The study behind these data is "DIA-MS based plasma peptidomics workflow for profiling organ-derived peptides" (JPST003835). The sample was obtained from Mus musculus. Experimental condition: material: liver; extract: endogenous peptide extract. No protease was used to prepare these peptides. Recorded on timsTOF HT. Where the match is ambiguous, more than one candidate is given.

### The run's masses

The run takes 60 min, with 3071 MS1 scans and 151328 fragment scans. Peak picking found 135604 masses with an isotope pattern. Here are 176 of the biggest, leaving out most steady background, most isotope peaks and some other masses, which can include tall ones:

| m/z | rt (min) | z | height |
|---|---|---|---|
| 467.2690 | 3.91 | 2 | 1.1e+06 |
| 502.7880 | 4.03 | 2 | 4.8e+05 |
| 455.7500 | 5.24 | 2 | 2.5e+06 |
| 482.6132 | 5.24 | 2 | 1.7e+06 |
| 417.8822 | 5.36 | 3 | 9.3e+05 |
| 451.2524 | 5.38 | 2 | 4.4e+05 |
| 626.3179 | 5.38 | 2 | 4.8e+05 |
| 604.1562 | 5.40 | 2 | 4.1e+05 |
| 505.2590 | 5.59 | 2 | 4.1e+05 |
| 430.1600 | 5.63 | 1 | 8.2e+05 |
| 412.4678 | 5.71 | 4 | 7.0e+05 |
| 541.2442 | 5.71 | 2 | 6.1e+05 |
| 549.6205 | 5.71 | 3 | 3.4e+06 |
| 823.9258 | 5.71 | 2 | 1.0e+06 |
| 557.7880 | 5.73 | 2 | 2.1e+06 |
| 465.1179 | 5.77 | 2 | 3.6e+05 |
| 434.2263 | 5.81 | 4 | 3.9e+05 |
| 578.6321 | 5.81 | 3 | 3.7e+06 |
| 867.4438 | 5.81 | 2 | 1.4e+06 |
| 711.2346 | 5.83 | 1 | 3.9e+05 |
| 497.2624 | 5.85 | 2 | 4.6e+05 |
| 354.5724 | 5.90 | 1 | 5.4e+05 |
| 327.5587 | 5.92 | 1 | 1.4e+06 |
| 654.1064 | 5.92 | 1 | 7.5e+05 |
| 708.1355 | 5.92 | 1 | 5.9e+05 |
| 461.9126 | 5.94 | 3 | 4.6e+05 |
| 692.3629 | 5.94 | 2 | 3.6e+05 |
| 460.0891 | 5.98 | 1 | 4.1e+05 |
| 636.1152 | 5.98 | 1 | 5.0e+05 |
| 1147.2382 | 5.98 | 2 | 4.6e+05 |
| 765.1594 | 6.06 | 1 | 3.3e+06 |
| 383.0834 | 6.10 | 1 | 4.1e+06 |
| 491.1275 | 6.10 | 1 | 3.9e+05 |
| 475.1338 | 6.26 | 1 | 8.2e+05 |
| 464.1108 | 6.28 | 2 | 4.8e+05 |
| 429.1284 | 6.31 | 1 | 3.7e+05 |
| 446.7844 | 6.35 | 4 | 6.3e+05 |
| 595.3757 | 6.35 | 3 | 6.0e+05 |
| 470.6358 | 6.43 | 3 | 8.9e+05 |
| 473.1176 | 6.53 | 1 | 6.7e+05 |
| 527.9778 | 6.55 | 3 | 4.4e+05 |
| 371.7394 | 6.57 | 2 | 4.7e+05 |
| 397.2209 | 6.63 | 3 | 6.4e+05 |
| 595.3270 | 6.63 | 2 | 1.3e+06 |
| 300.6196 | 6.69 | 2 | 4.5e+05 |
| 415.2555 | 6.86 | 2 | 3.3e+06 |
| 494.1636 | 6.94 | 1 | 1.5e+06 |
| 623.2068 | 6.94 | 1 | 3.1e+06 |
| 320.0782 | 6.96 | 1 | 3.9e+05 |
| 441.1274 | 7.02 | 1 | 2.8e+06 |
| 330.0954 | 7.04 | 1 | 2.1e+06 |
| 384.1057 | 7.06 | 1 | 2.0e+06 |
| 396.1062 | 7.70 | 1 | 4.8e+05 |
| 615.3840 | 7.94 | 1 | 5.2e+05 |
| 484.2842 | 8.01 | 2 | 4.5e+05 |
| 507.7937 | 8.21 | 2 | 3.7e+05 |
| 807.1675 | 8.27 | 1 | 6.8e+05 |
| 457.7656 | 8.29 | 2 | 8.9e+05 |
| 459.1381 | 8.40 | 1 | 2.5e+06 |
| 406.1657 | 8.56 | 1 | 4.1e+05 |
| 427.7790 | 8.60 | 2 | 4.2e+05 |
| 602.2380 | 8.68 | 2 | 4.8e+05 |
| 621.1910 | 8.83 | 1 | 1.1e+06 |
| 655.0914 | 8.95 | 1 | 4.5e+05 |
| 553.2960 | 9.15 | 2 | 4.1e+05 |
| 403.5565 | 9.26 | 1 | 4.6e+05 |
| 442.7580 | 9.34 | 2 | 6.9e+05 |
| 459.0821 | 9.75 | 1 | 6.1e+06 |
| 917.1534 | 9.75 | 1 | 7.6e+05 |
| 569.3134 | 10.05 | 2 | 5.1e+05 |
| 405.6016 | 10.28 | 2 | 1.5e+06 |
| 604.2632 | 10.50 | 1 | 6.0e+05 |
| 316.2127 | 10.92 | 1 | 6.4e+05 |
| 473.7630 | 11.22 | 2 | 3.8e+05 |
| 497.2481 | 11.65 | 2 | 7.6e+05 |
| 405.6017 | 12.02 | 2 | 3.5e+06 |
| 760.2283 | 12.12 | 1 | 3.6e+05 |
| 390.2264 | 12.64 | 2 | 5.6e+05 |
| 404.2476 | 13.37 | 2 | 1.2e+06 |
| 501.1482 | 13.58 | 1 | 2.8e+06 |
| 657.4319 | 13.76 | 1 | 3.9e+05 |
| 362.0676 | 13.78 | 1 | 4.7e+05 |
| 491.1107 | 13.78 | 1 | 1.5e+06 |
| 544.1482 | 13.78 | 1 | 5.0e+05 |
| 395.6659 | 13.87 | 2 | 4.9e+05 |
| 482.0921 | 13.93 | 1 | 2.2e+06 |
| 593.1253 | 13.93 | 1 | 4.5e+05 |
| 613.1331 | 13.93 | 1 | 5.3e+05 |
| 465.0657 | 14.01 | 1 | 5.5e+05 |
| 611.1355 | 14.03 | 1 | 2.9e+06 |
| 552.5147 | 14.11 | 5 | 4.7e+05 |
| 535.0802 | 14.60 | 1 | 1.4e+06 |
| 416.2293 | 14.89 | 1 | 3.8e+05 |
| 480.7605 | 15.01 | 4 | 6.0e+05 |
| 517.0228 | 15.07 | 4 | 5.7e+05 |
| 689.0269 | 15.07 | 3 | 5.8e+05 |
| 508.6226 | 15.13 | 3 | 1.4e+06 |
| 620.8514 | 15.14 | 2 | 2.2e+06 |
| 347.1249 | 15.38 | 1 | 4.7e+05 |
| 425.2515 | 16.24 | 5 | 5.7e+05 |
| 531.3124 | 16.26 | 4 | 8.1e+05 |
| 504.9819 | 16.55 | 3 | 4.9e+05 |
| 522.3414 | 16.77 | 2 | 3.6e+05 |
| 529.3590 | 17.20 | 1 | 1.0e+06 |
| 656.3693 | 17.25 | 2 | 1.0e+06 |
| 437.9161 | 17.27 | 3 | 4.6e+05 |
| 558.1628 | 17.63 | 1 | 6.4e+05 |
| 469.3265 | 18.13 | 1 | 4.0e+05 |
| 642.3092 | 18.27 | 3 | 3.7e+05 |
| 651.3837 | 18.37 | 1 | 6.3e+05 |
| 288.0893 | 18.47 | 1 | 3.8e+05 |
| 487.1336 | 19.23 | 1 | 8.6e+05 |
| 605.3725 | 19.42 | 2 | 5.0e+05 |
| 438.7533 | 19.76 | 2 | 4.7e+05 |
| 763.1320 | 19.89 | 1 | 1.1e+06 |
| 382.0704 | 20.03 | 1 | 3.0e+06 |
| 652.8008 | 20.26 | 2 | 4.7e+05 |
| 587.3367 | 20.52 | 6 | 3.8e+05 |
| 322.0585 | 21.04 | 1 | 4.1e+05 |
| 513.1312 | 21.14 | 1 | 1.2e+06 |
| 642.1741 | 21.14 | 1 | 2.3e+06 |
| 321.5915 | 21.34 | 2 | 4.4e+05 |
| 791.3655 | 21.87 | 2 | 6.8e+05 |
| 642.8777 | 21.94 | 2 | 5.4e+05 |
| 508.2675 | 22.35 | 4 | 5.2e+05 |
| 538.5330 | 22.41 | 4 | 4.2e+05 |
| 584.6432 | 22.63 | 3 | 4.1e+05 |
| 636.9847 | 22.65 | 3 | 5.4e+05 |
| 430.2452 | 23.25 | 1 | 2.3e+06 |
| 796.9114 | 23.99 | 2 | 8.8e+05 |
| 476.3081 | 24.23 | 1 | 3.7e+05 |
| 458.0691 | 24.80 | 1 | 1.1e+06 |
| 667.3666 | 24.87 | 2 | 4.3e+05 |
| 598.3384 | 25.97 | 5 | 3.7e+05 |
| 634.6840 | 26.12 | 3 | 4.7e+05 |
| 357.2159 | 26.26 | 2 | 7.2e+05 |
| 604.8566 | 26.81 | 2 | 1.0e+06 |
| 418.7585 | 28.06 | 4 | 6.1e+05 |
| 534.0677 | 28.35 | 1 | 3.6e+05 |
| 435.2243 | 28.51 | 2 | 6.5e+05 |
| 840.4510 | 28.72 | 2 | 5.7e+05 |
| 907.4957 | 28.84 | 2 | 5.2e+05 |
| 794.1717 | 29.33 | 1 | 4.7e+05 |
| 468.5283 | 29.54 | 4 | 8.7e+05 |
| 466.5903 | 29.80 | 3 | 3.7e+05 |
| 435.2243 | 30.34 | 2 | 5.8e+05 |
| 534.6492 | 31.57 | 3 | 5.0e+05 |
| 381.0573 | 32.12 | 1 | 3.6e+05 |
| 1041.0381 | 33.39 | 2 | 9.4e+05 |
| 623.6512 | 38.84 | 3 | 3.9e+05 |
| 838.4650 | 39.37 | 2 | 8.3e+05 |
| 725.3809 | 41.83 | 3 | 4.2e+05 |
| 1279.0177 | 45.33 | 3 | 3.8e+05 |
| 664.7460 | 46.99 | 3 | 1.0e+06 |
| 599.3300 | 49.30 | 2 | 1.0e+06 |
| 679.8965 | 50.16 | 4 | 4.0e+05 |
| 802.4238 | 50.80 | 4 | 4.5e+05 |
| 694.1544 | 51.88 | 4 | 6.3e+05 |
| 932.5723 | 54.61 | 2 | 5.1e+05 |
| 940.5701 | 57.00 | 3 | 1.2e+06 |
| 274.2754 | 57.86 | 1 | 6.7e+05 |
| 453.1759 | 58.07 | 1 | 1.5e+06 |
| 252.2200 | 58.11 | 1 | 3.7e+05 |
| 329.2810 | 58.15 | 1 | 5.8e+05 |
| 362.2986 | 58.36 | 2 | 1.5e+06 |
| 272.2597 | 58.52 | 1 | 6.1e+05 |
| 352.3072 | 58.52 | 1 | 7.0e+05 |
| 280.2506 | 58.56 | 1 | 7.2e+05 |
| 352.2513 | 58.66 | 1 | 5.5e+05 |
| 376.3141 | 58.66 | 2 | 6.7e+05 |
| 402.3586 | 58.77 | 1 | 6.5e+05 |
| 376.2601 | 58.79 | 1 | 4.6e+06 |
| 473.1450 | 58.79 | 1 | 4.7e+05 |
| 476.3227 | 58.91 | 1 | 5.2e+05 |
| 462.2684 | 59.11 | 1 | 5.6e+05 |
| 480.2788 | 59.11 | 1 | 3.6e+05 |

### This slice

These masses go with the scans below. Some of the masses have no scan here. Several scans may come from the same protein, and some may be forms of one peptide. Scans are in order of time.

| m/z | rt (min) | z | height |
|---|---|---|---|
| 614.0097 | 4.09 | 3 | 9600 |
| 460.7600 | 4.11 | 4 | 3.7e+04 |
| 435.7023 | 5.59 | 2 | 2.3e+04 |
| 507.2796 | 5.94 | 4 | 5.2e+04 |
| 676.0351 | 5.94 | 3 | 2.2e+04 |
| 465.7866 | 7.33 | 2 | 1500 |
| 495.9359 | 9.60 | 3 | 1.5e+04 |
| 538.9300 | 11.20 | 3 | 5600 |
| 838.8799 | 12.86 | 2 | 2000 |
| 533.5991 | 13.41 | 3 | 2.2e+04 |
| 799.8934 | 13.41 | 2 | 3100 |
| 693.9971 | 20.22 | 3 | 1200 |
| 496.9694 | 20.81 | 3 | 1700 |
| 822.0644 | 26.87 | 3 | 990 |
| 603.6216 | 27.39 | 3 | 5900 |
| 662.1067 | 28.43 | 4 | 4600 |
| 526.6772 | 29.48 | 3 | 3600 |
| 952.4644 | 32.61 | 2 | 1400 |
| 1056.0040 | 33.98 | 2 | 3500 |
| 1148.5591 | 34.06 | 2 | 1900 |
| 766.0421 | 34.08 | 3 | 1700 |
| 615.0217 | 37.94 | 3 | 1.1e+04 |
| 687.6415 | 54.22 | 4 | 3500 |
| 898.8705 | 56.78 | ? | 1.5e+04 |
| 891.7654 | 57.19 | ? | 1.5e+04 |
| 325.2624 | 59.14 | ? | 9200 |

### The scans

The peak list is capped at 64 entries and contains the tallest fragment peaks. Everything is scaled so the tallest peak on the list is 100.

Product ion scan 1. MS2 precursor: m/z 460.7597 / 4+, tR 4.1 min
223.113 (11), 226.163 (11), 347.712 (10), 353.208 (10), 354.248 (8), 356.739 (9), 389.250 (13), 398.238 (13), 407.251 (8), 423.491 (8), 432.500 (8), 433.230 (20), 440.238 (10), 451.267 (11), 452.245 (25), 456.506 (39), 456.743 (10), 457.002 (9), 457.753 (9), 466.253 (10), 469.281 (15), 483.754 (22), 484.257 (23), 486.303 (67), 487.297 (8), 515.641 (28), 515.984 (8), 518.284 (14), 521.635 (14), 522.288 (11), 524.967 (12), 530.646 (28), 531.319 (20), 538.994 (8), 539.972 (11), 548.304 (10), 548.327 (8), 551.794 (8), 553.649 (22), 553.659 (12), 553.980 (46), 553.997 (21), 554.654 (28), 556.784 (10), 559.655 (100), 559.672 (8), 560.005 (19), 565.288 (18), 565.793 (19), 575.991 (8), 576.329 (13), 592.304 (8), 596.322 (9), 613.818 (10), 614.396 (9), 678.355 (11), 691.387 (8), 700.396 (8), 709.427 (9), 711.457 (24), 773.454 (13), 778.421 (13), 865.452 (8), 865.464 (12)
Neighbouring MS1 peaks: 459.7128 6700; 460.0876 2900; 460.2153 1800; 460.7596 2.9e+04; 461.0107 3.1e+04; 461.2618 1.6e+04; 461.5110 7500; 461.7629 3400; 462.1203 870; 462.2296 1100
Ion assignments: 389.25: y3 | 486.30: y4 | 614.40: y5 | 711.46: y6 | 530.65: y13 3+ | 559.66: y14 3+ | 565.29: b9 2+ | 613.82: b10 2+ | 452.25: b11 3+ | 469.28: y4-NH3 | 347.71: y6-NH3 2+ | 398.24: y7-NH3 2+ | 556.78: b9-NH3 2+ | 223.11: a2 | 456.51: p-NH3 4+ | 565.79: b9 2+ M+1
Call: YSSKRKYDTPKPKKN [fairly high, 90%]
Protein: Translocon-associated protein subunit beta (Ssr2, Q9CPW5)

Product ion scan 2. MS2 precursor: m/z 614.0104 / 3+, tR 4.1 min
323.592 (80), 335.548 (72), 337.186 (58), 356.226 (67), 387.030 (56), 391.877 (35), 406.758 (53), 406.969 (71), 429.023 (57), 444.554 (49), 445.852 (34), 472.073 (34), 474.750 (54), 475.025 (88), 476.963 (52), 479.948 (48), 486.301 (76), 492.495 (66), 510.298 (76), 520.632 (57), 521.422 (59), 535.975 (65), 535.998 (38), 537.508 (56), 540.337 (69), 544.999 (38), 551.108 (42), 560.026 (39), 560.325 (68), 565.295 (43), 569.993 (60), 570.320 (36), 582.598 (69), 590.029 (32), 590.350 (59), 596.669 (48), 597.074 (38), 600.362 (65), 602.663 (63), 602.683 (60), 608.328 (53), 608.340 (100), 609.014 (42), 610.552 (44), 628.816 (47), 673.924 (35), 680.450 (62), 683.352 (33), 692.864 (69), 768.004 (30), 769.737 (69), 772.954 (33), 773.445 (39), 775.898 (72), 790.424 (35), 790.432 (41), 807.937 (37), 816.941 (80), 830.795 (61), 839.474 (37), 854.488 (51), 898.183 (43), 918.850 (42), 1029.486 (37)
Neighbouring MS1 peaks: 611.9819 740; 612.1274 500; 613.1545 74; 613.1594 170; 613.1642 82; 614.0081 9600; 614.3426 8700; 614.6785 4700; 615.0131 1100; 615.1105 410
Ion assignments: 486.30: y4 | 356.23: y6 2+ | 406.76: y7 2+ | 565.30: b9 2+ | 790.43: b13 2+ | 854.49: b14 2+ | 608.33: p-NH3 3+
Call: YSSKRKYDTPKPKKN [fairly high, 90%]
Protein: Translocon-associated protein subunit beta (Ssr2, Q9CPW5)

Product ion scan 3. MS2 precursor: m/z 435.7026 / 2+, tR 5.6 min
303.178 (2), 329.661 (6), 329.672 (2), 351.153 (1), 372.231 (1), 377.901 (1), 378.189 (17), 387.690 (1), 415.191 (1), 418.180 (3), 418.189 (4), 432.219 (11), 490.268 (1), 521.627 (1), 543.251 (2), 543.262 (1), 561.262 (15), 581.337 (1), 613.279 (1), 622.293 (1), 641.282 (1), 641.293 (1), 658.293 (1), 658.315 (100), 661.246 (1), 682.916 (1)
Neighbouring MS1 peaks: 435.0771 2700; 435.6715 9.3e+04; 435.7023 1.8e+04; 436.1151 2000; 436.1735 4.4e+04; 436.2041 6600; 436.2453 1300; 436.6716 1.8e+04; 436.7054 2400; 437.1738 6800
Ion assignments: 303.18: y3 | 432.22: y4 | 561.26: y5 | 658.32: y6 | 329.66: y6 2+ | 378.19: y7 2+ | 415.19: y4-NH3 | 543.25: y5-H2O | 641.29: y6-NH3
Call: DPPEEAGR [high, 99%]
Protein: COX assembly mitochondrial protein 2 homolog (Cmc2, Q8K199)

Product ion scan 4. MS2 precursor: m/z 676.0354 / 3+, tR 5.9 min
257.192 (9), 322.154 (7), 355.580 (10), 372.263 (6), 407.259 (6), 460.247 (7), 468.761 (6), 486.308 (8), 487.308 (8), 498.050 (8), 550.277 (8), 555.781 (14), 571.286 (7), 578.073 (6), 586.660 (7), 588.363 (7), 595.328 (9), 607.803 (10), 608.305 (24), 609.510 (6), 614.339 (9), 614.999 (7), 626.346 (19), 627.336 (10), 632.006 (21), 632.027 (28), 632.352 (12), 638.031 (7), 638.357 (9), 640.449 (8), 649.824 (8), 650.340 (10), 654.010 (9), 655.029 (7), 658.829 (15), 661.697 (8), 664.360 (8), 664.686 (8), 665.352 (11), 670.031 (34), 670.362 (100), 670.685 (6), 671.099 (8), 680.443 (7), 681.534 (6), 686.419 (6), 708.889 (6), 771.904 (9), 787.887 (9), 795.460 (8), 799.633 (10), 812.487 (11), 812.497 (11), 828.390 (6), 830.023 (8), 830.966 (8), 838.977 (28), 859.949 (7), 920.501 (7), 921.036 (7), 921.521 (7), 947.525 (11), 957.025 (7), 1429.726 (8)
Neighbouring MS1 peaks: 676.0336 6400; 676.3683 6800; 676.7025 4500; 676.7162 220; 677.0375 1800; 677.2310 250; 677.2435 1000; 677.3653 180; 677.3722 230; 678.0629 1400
Ion assignments: 486.31: y4 | 812.50: y7 | 795.46: y13 2+ | 838.98: y14 2+ | 920.50: y15 2+ | 468.76: b7 2+ | 550.28: b8 2+ | 607.80: b9 2+ | 947.53: b15 2+ | 460.25: b7-NH3 2+ | 649.82: b10-NH3 2+ | 322.15: a2 | 670.03: p-H2O 3+ | 670.36: p-NH3 3+
Call: WYSSKRKYDTPKPKKN [high, 99%]
Protein: Translocon-associated protein subunit beta (Ssr2, Q9CPW5)

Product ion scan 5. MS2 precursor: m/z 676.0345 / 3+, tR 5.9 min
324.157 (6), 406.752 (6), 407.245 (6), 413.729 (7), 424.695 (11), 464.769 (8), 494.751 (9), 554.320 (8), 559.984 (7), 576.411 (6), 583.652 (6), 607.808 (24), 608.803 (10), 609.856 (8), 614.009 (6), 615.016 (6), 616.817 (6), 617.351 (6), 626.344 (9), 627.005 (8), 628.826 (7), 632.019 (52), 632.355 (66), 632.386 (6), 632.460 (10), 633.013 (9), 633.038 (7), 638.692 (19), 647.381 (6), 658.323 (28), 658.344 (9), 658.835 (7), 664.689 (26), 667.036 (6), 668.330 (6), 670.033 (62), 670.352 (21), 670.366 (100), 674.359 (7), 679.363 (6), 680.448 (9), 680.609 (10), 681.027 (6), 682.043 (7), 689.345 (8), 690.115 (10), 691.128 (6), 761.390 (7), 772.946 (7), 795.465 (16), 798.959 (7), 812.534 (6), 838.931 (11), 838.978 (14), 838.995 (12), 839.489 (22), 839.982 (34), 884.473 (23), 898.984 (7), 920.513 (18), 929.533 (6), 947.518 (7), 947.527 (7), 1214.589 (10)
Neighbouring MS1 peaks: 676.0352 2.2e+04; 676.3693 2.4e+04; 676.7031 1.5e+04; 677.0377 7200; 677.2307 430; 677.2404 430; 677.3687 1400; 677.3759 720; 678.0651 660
The same precursor as scan 4 and at about the same time. Shared peaks include that scan's b9 2+, b15 2+, y13 2+, y14 2+ and y15 2+.
Ion assignments: 406.75: y7 2+ | 609.86: y10 2+ | 795.47: y13 2+ | 838.98: y14 2+ | 920.51: y15 2+ | 614.01: y15 3+ | 1214.59: b9 | 607.81: b9 2+ | 658.32: b10 2+ | 947.52: b15 2+ | 670.03: p-H2O 3+ | 670.35: p-NH3 3+ | 670.37: p-H2O 3+ M+1
Call: WYSSKRKYDTPKPKKN [fairly high, 90%]
Protein: Translocon-associated protein subunit beta (Ssr2, Q9CPW5)

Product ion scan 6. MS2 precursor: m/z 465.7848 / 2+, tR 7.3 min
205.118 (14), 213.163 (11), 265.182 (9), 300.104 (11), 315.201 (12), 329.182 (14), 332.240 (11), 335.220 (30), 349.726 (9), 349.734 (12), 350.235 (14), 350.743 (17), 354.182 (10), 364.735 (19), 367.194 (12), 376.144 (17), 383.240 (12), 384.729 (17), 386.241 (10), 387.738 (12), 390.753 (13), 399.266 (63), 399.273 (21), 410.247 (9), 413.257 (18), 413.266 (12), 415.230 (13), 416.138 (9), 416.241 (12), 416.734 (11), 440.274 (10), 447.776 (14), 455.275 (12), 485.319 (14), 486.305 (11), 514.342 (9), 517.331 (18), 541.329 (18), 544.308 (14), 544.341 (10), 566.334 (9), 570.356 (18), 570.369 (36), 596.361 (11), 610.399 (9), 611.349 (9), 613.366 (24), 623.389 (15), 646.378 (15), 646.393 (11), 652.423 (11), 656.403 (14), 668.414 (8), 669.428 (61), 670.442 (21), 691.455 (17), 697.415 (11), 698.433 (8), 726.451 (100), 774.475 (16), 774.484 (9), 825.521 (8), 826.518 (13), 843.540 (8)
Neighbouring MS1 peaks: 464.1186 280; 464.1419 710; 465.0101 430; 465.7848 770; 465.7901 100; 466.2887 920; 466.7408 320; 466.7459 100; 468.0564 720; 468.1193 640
Ion assignments: 205.12: y2 | 517.33: y5 | 646.38: y6 | 774.48: y7 | 387.74: y7 2+ | 613.37: b6 | 726.45: b7 | 825.52: b8 | 413.27: b8 2+ | 329.18: internal-EKA | 386.24: internal-KEK
Call: GVKEKALVS [high, 99%]
Protein: Albumin (Alb, P07724)

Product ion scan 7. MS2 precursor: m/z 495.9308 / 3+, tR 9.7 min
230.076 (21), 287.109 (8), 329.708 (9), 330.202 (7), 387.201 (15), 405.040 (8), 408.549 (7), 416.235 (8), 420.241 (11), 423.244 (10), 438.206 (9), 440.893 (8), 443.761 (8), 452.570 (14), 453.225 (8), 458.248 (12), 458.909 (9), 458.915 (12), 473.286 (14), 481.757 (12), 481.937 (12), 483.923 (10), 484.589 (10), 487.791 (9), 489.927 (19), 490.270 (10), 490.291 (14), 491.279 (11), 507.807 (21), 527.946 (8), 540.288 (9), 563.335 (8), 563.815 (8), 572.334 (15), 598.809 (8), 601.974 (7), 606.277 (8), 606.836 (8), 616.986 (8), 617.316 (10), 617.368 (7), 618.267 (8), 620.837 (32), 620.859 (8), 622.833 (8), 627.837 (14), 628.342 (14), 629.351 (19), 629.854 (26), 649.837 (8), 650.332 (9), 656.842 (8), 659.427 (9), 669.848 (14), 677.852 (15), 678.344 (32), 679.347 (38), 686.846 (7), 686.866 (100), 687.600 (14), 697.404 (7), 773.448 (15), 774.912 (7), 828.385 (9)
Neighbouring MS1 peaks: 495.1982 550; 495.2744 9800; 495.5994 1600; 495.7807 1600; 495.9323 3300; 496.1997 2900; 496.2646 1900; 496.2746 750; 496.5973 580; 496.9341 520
Ion assignments: 329.71: y5 2+ | 443.76: y7 2+ | 507.81: y8 2+ | 572.33: y9 2+ | 629.35: y10 2+ | 686.87: y11 2+ | 458.25: y11 3+ | 828.39: b7 | 563.34: y9-H2O 2+ | 563.82: y9-NH3 2+ | 620.84: y10-NH3 2+ | 677.85: y11-H2O 2+ | 678.34: y11-NH3 2+ | 489.93: p-H2O 3+ | 629.85: y10 2+ M+1
Call: (ac)-ADNEKLDNQRLK [high, 99%]
Protein: Importin subunit alpha-3 (Kpna4, O35343)

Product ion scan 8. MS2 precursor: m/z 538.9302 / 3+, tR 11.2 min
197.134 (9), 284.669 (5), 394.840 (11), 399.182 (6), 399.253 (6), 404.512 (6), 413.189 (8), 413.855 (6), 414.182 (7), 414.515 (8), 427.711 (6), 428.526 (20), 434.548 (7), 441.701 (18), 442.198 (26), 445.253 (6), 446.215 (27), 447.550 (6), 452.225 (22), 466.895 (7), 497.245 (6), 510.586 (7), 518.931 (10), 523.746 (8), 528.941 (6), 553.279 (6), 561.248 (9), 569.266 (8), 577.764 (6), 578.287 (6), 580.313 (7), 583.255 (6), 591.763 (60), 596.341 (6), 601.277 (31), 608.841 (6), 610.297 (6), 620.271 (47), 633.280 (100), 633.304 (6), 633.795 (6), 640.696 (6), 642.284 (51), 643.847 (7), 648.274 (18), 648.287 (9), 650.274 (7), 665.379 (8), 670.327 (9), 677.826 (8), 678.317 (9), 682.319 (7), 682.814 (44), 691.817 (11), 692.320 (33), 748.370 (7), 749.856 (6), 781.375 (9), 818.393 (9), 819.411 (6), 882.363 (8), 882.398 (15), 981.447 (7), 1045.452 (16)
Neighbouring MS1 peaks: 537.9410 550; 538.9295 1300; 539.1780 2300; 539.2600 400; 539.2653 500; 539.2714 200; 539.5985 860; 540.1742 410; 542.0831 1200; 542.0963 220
Ion assignments: 446.22: b4 | 561.25: b5 | 648.27: b6 | 882.40: b8 | 441.70: b8 2+ | 1045.45: b9 | 591.76: b10 2+ | 642.28: b11 2+ | 691.82: b12 2+ | 748.37: b13 2+ | 497.25: b5-CH4SO | 818.39: b8-CH4SO | 583.26: b10-NH3 2+ | 633.28: b11-H2O 2+ | 682.81: b12-H2O 2+
Call: RAM(ox)ADSPHYHTVLT [high, 99%]
Protein: Cystathionine beta-synthase (Cbs, Q91WT9)

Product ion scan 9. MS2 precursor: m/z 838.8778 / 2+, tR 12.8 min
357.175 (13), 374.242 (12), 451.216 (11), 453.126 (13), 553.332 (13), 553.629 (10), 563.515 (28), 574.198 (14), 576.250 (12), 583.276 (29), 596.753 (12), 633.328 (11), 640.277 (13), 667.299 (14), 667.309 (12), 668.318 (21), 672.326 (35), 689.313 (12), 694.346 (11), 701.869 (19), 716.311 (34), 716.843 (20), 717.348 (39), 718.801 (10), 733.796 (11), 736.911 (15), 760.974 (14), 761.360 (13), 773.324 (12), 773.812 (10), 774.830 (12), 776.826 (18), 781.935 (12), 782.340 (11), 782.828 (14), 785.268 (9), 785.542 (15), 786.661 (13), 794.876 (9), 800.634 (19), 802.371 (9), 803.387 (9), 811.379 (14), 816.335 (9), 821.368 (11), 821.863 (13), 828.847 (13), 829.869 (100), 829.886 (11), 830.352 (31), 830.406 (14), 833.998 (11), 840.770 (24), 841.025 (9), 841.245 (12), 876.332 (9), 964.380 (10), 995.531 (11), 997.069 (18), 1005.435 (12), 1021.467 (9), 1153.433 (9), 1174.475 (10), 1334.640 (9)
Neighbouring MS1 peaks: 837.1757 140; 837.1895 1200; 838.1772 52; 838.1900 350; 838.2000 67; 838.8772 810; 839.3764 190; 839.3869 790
Ion assignments: 374.24: y3 | 761.36: y6 | 1005.44: y8 | 667.31: y11 2+ | 716.84: y12 2+ | 672.33: b6 | 1174.48: b10 | 716.31: b12 2+ | 773.32: b13 2+ | 583.28: b5-H2O | 829.87: p-H2O 2+ | 830.35: p-NH3 2+
Call: EDVKEAEDEEEKNL [high, 99%]
Protein: Translational activator of cytochrome c oxidase 1 (Taco1, Q8K0Z7)

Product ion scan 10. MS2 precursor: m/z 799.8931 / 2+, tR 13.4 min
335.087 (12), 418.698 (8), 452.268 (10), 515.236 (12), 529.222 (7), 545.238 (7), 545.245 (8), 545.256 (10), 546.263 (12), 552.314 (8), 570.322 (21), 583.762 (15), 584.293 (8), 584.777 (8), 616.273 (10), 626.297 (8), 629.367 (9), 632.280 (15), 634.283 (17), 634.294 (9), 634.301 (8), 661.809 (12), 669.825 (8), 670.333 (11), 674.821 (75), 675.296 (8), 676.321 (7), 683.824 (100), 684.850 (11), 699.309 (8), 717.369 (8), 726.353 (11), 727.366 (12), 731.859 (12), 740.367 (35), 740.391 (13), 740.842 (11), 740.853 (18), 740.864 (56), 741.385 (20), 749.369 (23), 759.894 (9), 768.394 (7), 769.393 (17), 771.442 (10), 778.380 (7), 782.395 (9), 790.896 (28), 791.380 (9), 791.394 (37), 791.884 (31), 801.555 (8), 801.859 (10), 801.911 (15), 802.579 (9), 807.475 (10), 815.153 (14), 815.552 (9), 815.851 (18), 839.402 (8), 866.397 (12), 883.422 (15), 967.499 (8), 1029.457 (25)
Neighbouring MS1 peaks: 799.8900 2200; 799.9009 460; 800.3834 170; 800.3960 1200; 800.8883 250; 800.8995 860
Against scan 8, this peptide measures about 16.00 Da lighter. Shifted by that mass, divided by the ion's charge: that scan's b5 to 545.25, b6 to 632.28, b8 to 866.40, b9 to 1029.46, b10 2+ to 583.76.
Ion assignments: 570.32: y5 | 967.50: y8 | 545.25: b5 | 632.28: b6 | 866.40: b8 | 1029.46: b9 | 515.24: b9 2+ | 583.76: b10 2+ | 634.28: b11 2+ | 683.82: b12 2+ | 740.37: b13 2+ | 552.31: y5-H2O | 674.82: b12-H2O 2+ | 675.30: b12-NH3 2+ | 731.86: b13-NH3 2+ | 790.90: p-H2O 2+ | 791.38: p-NH3 2+ | 791.39: p-H2O 2+ M+1
Call: RAMADSPHYHTVLT [high, 99%]
Protein: Cystathionine beta-synthase (Cbs, Q91WT9)

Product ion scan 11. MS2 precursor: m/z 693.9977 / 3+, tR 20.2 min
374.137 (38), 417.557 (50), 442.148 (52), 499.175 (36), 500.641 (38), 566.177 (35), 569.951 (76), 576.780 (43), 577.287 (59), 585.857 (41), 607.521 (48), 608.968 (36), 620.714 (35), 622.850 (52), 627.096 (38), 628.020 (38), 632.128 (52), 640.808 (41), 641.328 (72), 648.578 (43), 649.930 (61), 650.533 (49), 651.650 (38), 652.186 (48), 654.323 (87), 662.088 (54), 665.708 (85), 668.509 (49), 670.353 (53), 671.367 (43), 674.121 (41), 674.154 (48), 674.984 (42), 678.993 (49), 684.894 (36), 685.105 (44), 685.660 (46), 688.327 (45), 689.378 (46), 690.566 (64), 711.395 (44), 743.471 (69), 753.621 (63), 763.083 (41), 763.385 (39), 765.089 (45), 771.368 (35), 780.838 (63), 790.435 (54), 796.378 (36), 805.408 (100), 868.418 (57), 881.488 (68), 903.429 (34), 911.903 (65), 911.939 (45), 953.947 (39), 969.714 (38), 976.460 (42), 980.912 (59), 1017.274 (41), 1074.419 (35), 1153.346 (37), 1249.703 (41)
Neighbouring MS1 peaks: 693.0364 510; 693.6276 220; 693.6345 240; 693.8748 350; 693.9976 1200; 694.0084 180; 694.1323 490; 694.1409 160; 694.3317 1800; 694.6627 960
Ion assignments: 640.81: y10 2+ | 911.94: y15 2+ | 976.46: y16 2+ | 674.98: y17 3+ | 796.38: y13-NH3 2+ | 903.43: y15-NH3 2+ | 688.33: p-NH3 3+
Call: GAEDVKEAEDEEEKNLFK [low, 60%]
Protein: Translational activator of cytochrome c oxidase 1 (Taco1, Q8K0Z7), if the peptide is right

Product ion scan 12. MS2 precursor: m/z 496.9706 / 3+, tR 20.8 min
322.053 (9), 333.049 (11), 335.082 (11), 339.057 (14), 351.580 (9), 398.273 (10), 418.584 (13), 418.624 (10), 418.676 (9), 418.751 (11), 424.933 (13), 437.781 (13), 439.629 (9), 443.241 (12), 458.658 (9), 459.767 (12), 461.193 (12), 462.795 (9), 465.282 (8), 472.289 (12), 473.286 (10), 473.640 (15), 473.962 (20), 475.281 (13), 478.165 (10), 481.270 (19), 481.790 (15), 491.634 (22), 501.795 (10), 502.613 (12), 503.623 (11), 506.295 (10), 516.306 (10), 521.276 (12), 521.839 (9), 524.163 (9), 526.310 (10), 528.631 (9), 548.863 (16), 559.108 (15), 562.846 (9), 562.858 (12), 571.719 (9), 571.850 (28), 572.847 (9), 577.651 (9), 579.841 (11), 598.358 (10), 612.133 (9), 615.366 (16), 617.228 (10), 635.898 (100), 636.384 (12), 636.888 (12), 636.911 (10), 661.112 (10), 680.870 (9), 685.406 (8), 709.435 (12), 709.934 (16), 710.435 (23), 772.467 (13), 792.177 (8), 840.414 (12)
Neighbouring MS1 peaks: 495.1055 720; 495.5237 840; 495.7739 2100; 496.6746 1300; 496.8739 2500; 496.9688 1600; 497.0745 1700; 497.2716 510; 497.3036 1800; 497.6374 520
Ion assignments: 772.47: y7 | 571.85: y10 2+ | 635.90: y11 2+ | 709.44: y12 2+ | 459.77: b8 2+ | 516.31: b9 2+ | 615.37: b11 2+ | 562.85: y10-H2O 2+ | 709.93: y12 2+ M+1 | 710.44: y12 2+ M+2
Call: AFKTRISNIPTIK [high, 99%]
Protein: Glutathione S-transferase A4 (Gsta4, P24472)

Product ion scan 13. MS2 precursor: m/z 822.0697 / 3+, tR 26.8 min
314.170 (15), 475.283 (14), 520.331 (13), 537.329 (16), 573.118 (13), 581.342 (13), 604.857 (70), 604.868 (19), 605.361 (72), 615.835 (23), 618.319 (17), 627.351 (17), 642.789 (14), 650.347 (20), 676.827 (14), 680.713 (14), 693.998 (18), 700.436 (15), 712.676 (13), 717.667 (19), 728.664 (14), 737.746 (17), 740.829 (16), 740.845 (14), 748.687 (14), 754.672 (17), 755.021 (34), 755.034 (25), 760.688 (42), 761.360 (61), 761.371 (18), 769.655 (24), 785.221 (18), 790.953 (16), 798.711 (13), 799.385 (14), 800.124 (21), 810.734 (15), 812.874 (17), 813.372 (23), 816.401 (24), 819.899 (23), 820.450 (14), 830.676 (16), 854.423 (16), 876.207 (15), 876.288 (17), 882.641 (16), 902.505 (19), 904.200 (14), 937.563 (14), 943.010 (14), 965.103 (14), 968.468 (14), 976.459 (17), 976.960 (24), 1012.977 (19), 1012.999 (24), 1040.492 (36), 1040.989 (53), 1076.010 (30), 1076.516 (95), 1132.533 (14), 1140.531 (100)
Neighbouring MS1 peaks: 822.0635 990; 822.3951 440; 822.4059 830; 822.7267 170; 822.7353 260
Ion assignments: 740.85: y12 2+ | 854.42: y14 2+ | 976.46: y16 2+ | 1040.49: y18 2+ | 1076.01: y19 2+ | 1140.53: y20 2+ | 760.69: y20 3+ | 314.17: b3 | 976.96: y16 2+ M+1 | 1040.99: y18 2+ M+1
Call: AIEAGAEDVKEAEDEEEKNLFK [fairly high, 90%]
Protein: Translational activator of cytochrome c oxidase 1 (Taco1, Q8K0Z7)

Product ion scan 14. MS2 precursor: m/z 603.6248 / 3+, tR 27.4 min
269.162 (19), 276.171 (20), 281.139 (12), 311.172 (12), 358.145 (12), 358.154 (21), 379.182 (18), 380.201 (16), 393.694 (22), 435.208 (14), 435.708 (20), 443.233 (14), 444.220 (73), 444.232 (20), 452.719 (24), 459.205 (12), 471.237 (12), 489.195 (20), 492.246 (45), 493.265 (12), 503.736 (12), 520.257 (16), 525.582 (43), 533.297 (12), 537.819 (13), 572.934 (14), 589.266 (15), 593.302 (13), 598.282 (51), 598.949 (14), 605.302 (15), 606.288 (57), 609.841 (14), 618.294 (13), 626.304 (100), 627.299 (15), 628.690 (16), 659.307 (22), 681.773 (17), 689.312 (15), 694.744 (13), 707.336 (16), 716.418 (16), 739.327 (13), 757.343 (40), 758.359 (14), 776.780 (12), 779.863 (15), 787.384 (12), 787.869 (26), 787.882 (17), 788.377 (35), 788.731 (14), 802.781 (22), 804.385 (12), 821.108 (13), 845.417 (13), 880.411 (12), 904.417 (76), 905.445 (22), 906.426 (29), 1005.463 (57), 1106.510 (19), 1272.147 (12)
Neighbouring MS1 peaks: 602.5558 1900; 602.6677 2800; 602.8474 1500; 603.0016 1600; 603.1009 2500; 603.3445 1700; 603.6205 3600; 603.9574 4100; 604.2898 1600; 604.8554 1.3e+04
Ion assignments: 269.16: y2 | 626.30: y5 | 757.34: y6 | 379.18: y6 2+ | 904.42: y7 | 452.72: y7 2+ | 1005.46: y8 | 1106.51: y9 | 659.31: y11 2+ | 787.87: y13 2+ | 525.58: y13 3+ | 492.25: b4 | 606.29: b5 | 804.39: b7 | 905.45: b8 | 689.31: b12 2+ | 589.27: b5-NH3 | 393.69: b7-H2O 2+ | 444.22: b8-H2O 2+ | 276.17: internal-FK | 358.15: internal-GHY | 471.24: internal-GHYL | 489.20: internal-MGHY | 788.38: y13 2+ M+1
Call: SFKENPTTFMGHYLH [high, 99%]
Protein: Albumin (Alb, P07724)

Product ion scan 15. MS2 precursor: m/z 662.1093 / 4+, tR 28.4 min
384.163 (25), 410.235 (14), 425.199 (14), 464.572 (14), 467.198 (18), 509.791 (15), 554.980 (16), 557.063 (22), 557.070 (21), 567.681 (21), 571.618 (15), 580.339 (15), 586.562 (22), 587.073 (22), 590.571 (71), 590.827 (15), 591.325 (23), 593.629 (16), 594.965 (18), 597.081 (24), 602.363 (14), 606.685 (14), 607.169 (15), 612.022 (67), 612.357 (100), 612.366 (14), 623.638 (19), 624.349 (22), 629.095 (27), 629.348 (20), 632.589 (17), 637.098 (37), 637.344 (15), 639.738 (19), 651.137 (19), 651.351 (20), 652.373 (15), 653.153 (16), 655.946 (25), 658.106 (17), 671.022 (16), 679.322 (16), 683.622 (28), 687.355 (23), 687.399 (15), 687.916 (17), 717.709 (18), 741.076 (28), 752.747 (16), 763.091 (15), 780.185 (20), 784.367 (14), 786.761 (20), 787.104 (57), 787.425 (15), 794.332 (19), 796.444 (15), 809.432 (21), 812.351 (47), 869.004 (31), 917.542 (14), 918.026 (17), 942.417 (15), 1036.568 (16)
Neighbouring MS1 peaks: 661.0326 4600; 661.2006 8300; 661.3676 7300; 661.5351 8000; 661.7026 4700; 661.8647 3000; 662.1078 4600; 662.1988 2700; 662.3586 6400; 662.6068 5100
Ion assignments: 869.00: y15 2+ | 917.54: y16 2+ | 612.02: y16 3+ | 741.08: y19 3+ | 786.76: y20 3+ | 425.20: b3 | 812.35: b6 | 752.75: b19 3+ | 794.33: b6-H2O | 612.36: y16 3+ M+1
Call: TWHYSHPPLLERLQALKNAKQD [low, 60%]
Protein: CAAX prenyl protease 1 homolog (Zmpste24, Q80W54), if the peptide is right

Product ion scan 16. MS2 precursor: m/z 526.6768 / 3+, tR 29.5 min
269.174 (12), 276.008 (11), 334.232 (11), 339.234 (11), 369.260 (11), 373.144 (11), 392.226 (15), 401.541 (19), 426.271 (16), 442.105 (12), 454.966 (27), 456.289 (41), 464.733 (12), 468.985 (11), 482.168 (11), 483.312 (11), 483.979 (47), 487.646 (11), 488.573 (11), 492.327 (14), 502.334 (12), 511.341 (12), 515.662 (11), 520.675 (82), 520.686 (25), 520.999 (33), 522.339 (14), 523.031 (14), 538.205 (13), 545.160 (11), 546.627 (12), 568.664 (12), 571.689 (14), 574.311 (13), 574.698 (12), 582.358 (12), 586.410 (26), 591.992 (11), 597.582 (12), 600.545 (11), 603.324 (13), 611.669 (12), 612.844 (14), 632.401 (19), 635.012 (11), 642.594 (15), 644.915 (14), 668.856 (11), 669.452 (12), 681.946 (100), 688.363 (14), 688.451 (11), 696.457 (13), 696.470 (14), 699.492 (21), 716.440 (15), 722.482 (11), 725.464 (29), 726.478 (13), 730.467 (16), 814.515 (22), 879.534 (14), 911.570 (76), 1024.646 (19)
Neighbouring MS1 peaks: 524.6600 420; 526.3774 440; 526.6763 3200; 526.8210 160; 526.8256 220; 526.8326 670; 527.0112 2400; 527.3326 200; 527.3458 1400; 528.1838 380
Ion assignments: 586.41: y5 | 699.49: y6 | 814.52: y7 | 911.57: y8 | 456.29: y8 2+ | 1024.65: y9 | 681.95: y12 2+ | 454.97: y12 3+ | 725.46: y13 2+ | 483.98: y13 3+ | 334.23: b6 2+ | 879.53: b8 | 269.17: b5-NH3 2+ | 520.68: p-H2O 3+ | 521.00: p-NH3 3+ | 426.27: internal-SPKI
Call: KSPKILPDILRKIG [high, 99%]
Protein: Cystathionine beta-synthase (Cbs, Q91WT9)

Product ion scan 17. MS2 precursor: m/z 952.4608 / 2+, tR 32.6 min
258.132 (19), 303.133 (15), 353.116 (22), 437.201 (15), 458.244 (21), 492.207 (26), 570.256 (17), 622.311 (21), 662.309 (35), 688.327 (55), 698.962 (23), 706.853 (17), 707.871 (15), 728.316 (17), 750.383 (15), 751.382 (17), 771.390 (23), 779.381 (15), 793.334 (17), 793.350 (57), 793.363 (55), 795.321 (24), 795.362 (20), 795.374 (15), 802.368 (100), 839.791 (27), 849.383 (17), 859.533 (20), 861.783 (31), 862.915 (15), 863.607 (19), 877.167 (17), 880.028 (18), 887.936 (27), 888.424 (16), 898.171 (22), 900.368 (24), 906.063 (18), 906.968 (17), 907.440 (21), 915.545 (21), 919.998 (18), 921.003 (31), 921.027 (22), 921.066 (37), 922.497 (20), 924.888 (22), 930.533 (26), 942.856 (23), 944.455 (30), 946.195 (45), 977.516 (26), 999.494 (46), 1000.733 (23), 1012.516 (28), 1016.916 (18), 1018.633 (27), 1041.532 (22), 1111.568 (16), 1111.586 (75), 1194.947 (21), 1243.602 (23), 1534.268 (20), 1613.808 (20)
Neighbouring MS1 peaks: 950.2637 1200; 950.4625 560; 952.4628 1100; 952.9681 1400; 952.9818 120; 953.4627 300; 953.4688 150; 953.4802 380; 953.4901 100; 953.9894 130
Ion assignments: 492.21: y5 | 662.31: y7 | 793.35: y8 | 887.94: y17 2+ | 458.24: b4 | 688.33: b6 | 802.37: b7 | 1111.57: b10 | 706.85: b13 2+ | 750.38: b14 2+ | 888.42: y9-H2O
Call: (ac)-STARTENPVIMGLSSQNG [fairly high, 90%]
Protein: Probable ATP-dependent RNA helicase DDX6 (Ddx6, P54823)

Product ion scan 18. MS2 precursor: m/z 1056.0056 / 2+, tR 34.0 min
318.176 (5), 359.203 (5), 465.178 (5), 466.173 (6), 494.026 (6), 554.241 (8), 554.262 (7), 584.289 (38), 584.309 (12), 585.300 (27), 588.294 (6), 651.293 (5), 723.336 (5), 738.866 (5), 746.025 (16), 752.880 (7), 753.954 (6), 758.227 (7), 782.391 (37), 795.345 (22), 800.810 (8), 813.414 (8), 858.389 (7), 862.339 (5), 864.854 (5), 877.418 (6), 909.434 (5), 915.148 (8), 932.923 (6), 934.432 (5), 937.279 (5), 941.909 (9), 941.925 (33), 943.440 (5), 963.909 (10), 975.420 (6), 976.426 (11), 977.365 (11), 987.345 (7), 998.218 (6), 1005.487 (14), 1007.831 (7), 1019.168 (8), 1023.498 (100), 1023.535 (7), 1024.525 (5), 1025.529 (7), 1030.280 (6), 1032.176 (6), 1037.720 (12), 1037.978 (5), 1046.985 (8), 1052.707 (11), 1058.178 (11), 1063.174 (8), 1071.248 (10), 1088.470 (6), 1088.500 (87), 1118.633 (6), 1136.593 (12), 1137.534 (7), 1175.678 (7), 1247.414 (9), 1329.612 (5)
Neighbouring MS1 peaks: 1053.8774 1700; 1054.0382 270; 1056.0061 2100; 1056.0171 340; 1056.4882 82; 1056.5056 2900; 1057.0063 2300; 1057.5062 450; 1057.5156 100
Ion assignments: 584.29: y5 | 782.39: y7 | 1023.50: y10 | 1136.59: y11 | 465.18: b4 | 862.34: b8 | 975.42: b9 | 1088.50: b10 | 1329.61: b13 | 877.42: b17 2+ | 941.93: b18 2+ | 1005.49: y10-H2O | 932.92: b18-H2O 2+ | 1046.99: p-H2O 2+
Call: HDPDPNGELLPGSPTPEEPI [fairly high, 90%]
Protein: Monocarboxylate transporter 8 (Slc16a2, O70324)

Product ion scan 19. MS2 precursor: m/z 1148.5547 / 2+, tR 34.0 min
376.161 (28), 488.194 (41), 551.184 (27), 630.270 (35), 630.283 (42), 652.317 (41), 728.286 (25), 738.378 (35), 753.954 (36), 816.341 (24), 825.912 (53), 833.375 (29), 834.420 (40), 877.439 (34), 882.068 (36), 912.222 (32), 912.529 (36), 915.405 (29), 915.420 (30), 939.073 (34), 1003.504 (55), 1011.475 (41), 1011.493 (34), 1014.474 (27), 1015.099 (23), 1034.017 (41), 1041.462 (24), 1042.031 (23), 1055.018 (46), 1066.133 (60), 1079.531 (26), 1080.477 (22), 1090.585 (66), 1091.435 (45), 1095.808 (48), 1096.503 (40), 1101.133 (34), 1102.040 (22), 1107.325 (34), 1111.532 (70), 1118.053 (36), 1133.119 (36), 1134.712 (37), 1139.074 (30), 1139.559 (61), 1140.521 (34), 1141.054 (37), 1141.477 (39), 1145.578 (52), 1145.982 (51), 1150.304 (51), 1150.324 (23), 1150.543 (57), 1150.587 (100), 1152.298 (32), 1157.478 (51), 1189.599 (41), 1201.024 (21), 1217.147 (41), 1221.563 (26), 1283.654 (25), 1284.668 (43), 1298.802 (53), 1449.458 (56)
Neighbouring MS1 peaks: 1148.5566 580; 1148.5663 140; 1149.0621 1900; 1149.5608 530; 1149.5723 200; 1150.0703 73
Ion assignments: 1041.46: y10 | 877.44: y17 2+ | 630.27: b7 | 816.34: b9 | 915.41: b10 | 1014.47: b11 | 1011.49: y20-NH3 2+ | 1055.02: y21-NH3 2+ | 1102.04: b22-H2O 2+ | 1139.56: p-H2O 2+
Call: (ac)-AGSVADSDAVVKLDDGHLNNSLG [fairly high, 90%]
Protein: Galectin-related protein (Lgalsl, Q8VED9)

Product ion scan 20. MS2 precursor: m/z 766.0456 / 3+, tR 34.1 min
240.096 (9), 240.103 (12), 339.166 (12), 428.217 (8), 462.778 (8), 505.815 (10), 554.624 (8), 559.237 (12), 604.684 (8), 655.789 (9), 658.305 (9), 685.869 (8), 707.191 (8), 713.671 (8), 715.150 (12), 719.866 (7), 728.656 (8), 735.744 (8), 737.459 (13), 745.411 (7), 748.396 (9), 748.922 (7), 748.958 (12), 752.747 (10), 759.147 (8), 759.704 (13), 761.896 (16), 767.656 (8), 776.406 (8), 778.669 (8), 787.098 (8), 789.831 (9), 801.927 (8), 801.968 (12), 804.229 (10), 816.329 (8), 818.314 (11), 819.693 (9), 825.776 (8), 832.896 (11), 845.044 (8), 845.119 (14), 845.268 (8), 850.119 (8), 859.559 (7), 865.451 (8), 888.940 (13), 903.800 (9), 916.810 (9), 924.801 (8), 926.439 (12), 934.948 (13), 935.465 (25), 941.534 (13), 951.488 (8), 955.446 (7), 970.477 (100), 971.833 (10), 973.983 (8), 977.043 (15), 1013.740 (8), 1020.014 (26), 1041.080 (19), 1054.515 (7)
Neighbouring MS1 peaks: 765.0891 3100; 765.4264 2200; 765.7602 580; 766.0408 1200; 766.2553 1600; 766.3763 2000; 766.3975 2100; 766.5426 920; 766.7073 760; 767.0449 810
Ion assignments: 926.44: y9 | 776.41: y15 2+ | 934.95: y18 2+ | 970.48: y19 2+ | 1020.01: y20 2+ | 428.22: b5 | 816.33: b9 | 1054.52: b21 2+ | 240.10: b3-H2O | 339.17: b4-H2O
Call: (ac)-AGSVADSDAVVKLDDGHLNNSLG [fairly high, 90%]
Protein: Galectin-related protein (Lgalsl, Q8VED9)

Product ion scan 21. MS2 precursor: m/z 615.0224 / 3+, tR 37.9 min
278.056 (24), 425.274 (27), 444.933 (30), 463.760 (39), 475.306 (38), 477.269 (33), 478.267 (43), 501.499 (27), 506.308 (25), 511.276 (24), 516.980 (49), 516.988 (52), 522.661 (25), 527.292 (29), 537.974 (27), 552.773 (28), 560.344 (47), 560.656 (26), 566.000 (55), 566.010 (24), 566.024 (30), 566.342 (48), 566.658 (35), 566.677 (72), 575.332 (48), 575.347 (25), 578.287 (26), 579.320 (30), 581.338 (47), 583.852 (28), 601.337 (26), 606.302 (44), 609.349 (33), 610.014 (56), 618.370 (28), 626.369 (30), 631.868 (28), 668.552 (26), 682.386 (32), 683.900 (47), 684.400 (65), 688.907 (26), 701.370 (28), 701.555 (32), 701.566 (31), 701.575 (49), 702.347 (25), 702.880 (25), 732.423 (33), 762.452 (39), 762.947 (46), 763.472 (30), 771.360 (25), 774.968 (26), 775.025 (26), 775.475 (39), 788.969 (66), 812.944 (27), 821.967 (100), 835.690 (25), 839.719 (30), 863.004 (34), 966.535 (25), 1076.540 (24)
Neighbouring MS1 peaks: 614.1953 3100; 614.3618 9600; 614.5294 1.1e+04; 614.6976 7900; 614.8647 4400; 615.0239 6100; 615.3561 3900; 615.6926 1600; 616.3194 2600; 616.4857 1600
Ion assignments: 477.27: y4 | 966.54: y8 | 821.97: y14 2+ | 579.32: b5 | 683.90: b12 2+ | 732.42: b13 2+ | 788.97: b14 2+ | 609.35: p-NH3 3+ | 684.40: b12 2+ M+1
Call: SILQHKGLVDKFPLFT [fairly high, 90%]
Protein: Glycerol-3-phosphate dehydrogenase [NAD(+)], cytoplasmic (Gpd1, P13707)

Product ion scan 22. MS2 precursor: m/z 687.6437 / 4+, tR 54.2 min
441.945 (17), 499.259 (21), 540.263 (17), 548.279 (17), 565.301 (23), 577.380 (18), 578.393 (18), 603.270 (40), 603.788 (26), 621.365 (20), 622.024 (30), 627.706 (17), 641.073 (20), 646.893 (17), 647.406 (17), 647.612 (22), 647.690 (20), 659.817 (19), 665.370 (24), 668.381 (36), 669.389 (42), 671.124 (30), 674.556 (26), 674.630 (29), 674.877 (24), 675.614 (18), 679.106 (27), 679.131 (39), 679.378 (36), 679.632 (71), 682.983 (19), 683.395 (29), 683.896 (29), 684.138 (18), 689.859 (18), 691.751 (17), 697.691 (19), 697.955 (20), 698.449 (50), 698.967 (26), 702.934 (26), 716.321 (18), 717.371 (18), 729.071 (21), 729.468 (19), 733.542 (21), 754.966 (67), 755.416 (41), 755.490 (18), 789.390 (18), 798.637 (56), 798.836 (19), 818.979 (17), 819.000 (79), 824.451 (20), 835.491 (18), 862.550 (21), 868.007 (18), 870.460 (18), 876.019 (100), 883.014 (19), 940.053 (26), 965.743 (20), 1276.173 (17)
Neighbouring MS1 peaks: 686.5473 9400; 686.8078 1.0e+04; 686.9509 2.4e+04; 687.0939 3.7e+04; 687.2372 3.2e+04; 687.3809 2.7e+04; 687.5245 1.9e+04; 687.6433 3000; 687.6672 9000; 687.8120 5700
Ion assignments: 577.38: y9 2+ | 697.96: y11 2+ | 754.97: y12 2+ | 819.00: y13 2+ | 876.02: y14 2+ | 940.05: y15 2+ | 668.38: b6 | 755.42: b7 | 499.26: b9 2+ | 789.39: b14-NH3 2+ | 683.40: p-NH3 4+
Call: NIRNGLSNQNQNIQQLIELLRRL [fairly high, 90%]
Protein: Up-regulator of cell proliferation (Urgcp, Q5NCI0)

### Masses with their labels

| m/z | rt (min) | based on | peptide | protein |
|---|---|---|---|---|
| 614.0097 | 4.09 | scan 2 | YSSKRKYDTPKPKKN | Ssr2 |
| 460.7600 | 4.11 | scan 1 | YSSKRKYDTPKPKKN | Ssr2 |
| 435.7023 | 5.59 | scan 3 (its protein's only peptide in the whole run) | DPPEEAGR | Cmc2 (rests on one peptide) |
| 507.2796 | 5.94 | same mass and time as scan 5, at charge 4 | WYSSKRKYDTPKPKKN | Ssr2 |
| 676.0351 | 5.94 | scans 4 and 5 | WYSSKRKYDTPKPKKN | Ssr2 |
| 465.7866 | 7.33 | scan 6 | GVKEKALVS | Alb |
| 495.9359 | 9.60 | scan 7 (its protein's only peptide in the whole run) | (ac)-ADNEKLDNQRLK | Kpna4 (rests on one peptide) |
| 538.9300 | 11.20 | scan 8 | RAM(ox)ADSPHYHTVLT | Cbs |
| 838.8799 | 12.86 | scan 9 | EDVKEAEDEEEKNL | Taco1 |
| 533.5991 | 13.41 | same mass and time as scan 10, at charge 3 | RAMADSPHYHTVLT | Cbs |
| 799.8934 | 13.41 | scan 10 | RAMADSPHYHTVLT | Cbs |
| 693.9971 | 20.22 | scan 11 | GAEDVKEAEDEEEKNLFK (uncertain) | Taco1, if the peptide is right |
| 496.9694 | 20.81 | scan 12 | AFKTRISNIPTIK | Gsta4 |
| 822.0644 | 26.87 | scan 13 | AIEAGAEDVKEAEDEEEKNLFK | Taco1 |
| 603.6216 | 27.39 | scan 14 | SFKENPTTFMGHYLH | Alb |
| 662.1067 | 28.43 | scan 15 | TWHYSHPPLLERLQALKNAKQD (uncertain) | Zmpste24, if the peptide is right |
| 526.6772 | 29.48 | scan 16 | KSPKILPDILRKIG | Cbs |
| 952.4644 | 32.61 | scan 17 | (ac)-STARTENPVIMGLSSQNG | Ddx6 |
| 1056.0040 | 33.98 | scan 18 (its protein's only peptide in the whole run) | HDPDPNGELLPGSPTPEEPI | Slc16a2 (rests on one peptide) |
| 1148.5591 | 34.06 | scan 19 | (ac)-AGSVADSDAVVKLDDGHLNNSLG | Lgalsl |
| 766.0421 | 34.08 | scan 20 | (ac)-AGSVADSDAVVKLDDGHLNNSLG | Lgalsl |
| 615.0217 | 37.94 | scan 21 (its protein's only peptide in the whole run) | SILQHKGLVDKFPLFT | Gpd1 (rests on one peptide) |
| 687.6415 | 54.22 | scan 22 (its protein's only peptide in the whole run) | NIRNGLSNQNQNIQQLIELLRRL | Urgcp (rests on one peptide) |
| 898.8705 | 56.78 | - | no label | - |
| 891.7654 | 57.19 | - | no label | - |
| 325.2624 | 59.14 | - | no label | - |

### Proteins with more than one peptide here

- Scans 1, 2, 4 and 5: 2 peptides of Translocon-associated protein subunit beta (Ssr2, Q9CPW5). These scans cover residues 168-183 of its 183 residues.
- Scans 6 and 14: 2 peptides of Albumin (Alb, P07724). These scans cover residues 150-164 and 208-216 of its 608 residues.
- Scans 8, 10 and 16: 2 peptides of Cystathionine beta-synthase (Cbs, Q91WT9). These scans cover residues 55-82 of its 561 residues.
- Scans 9 and 13: 2 peptides of Translational activator of cytochrome c oxidase 1 (Taco1, Q8K0Z7). These scans cover residues 207-228 of its 294 residues. Scan 11 may belong here too.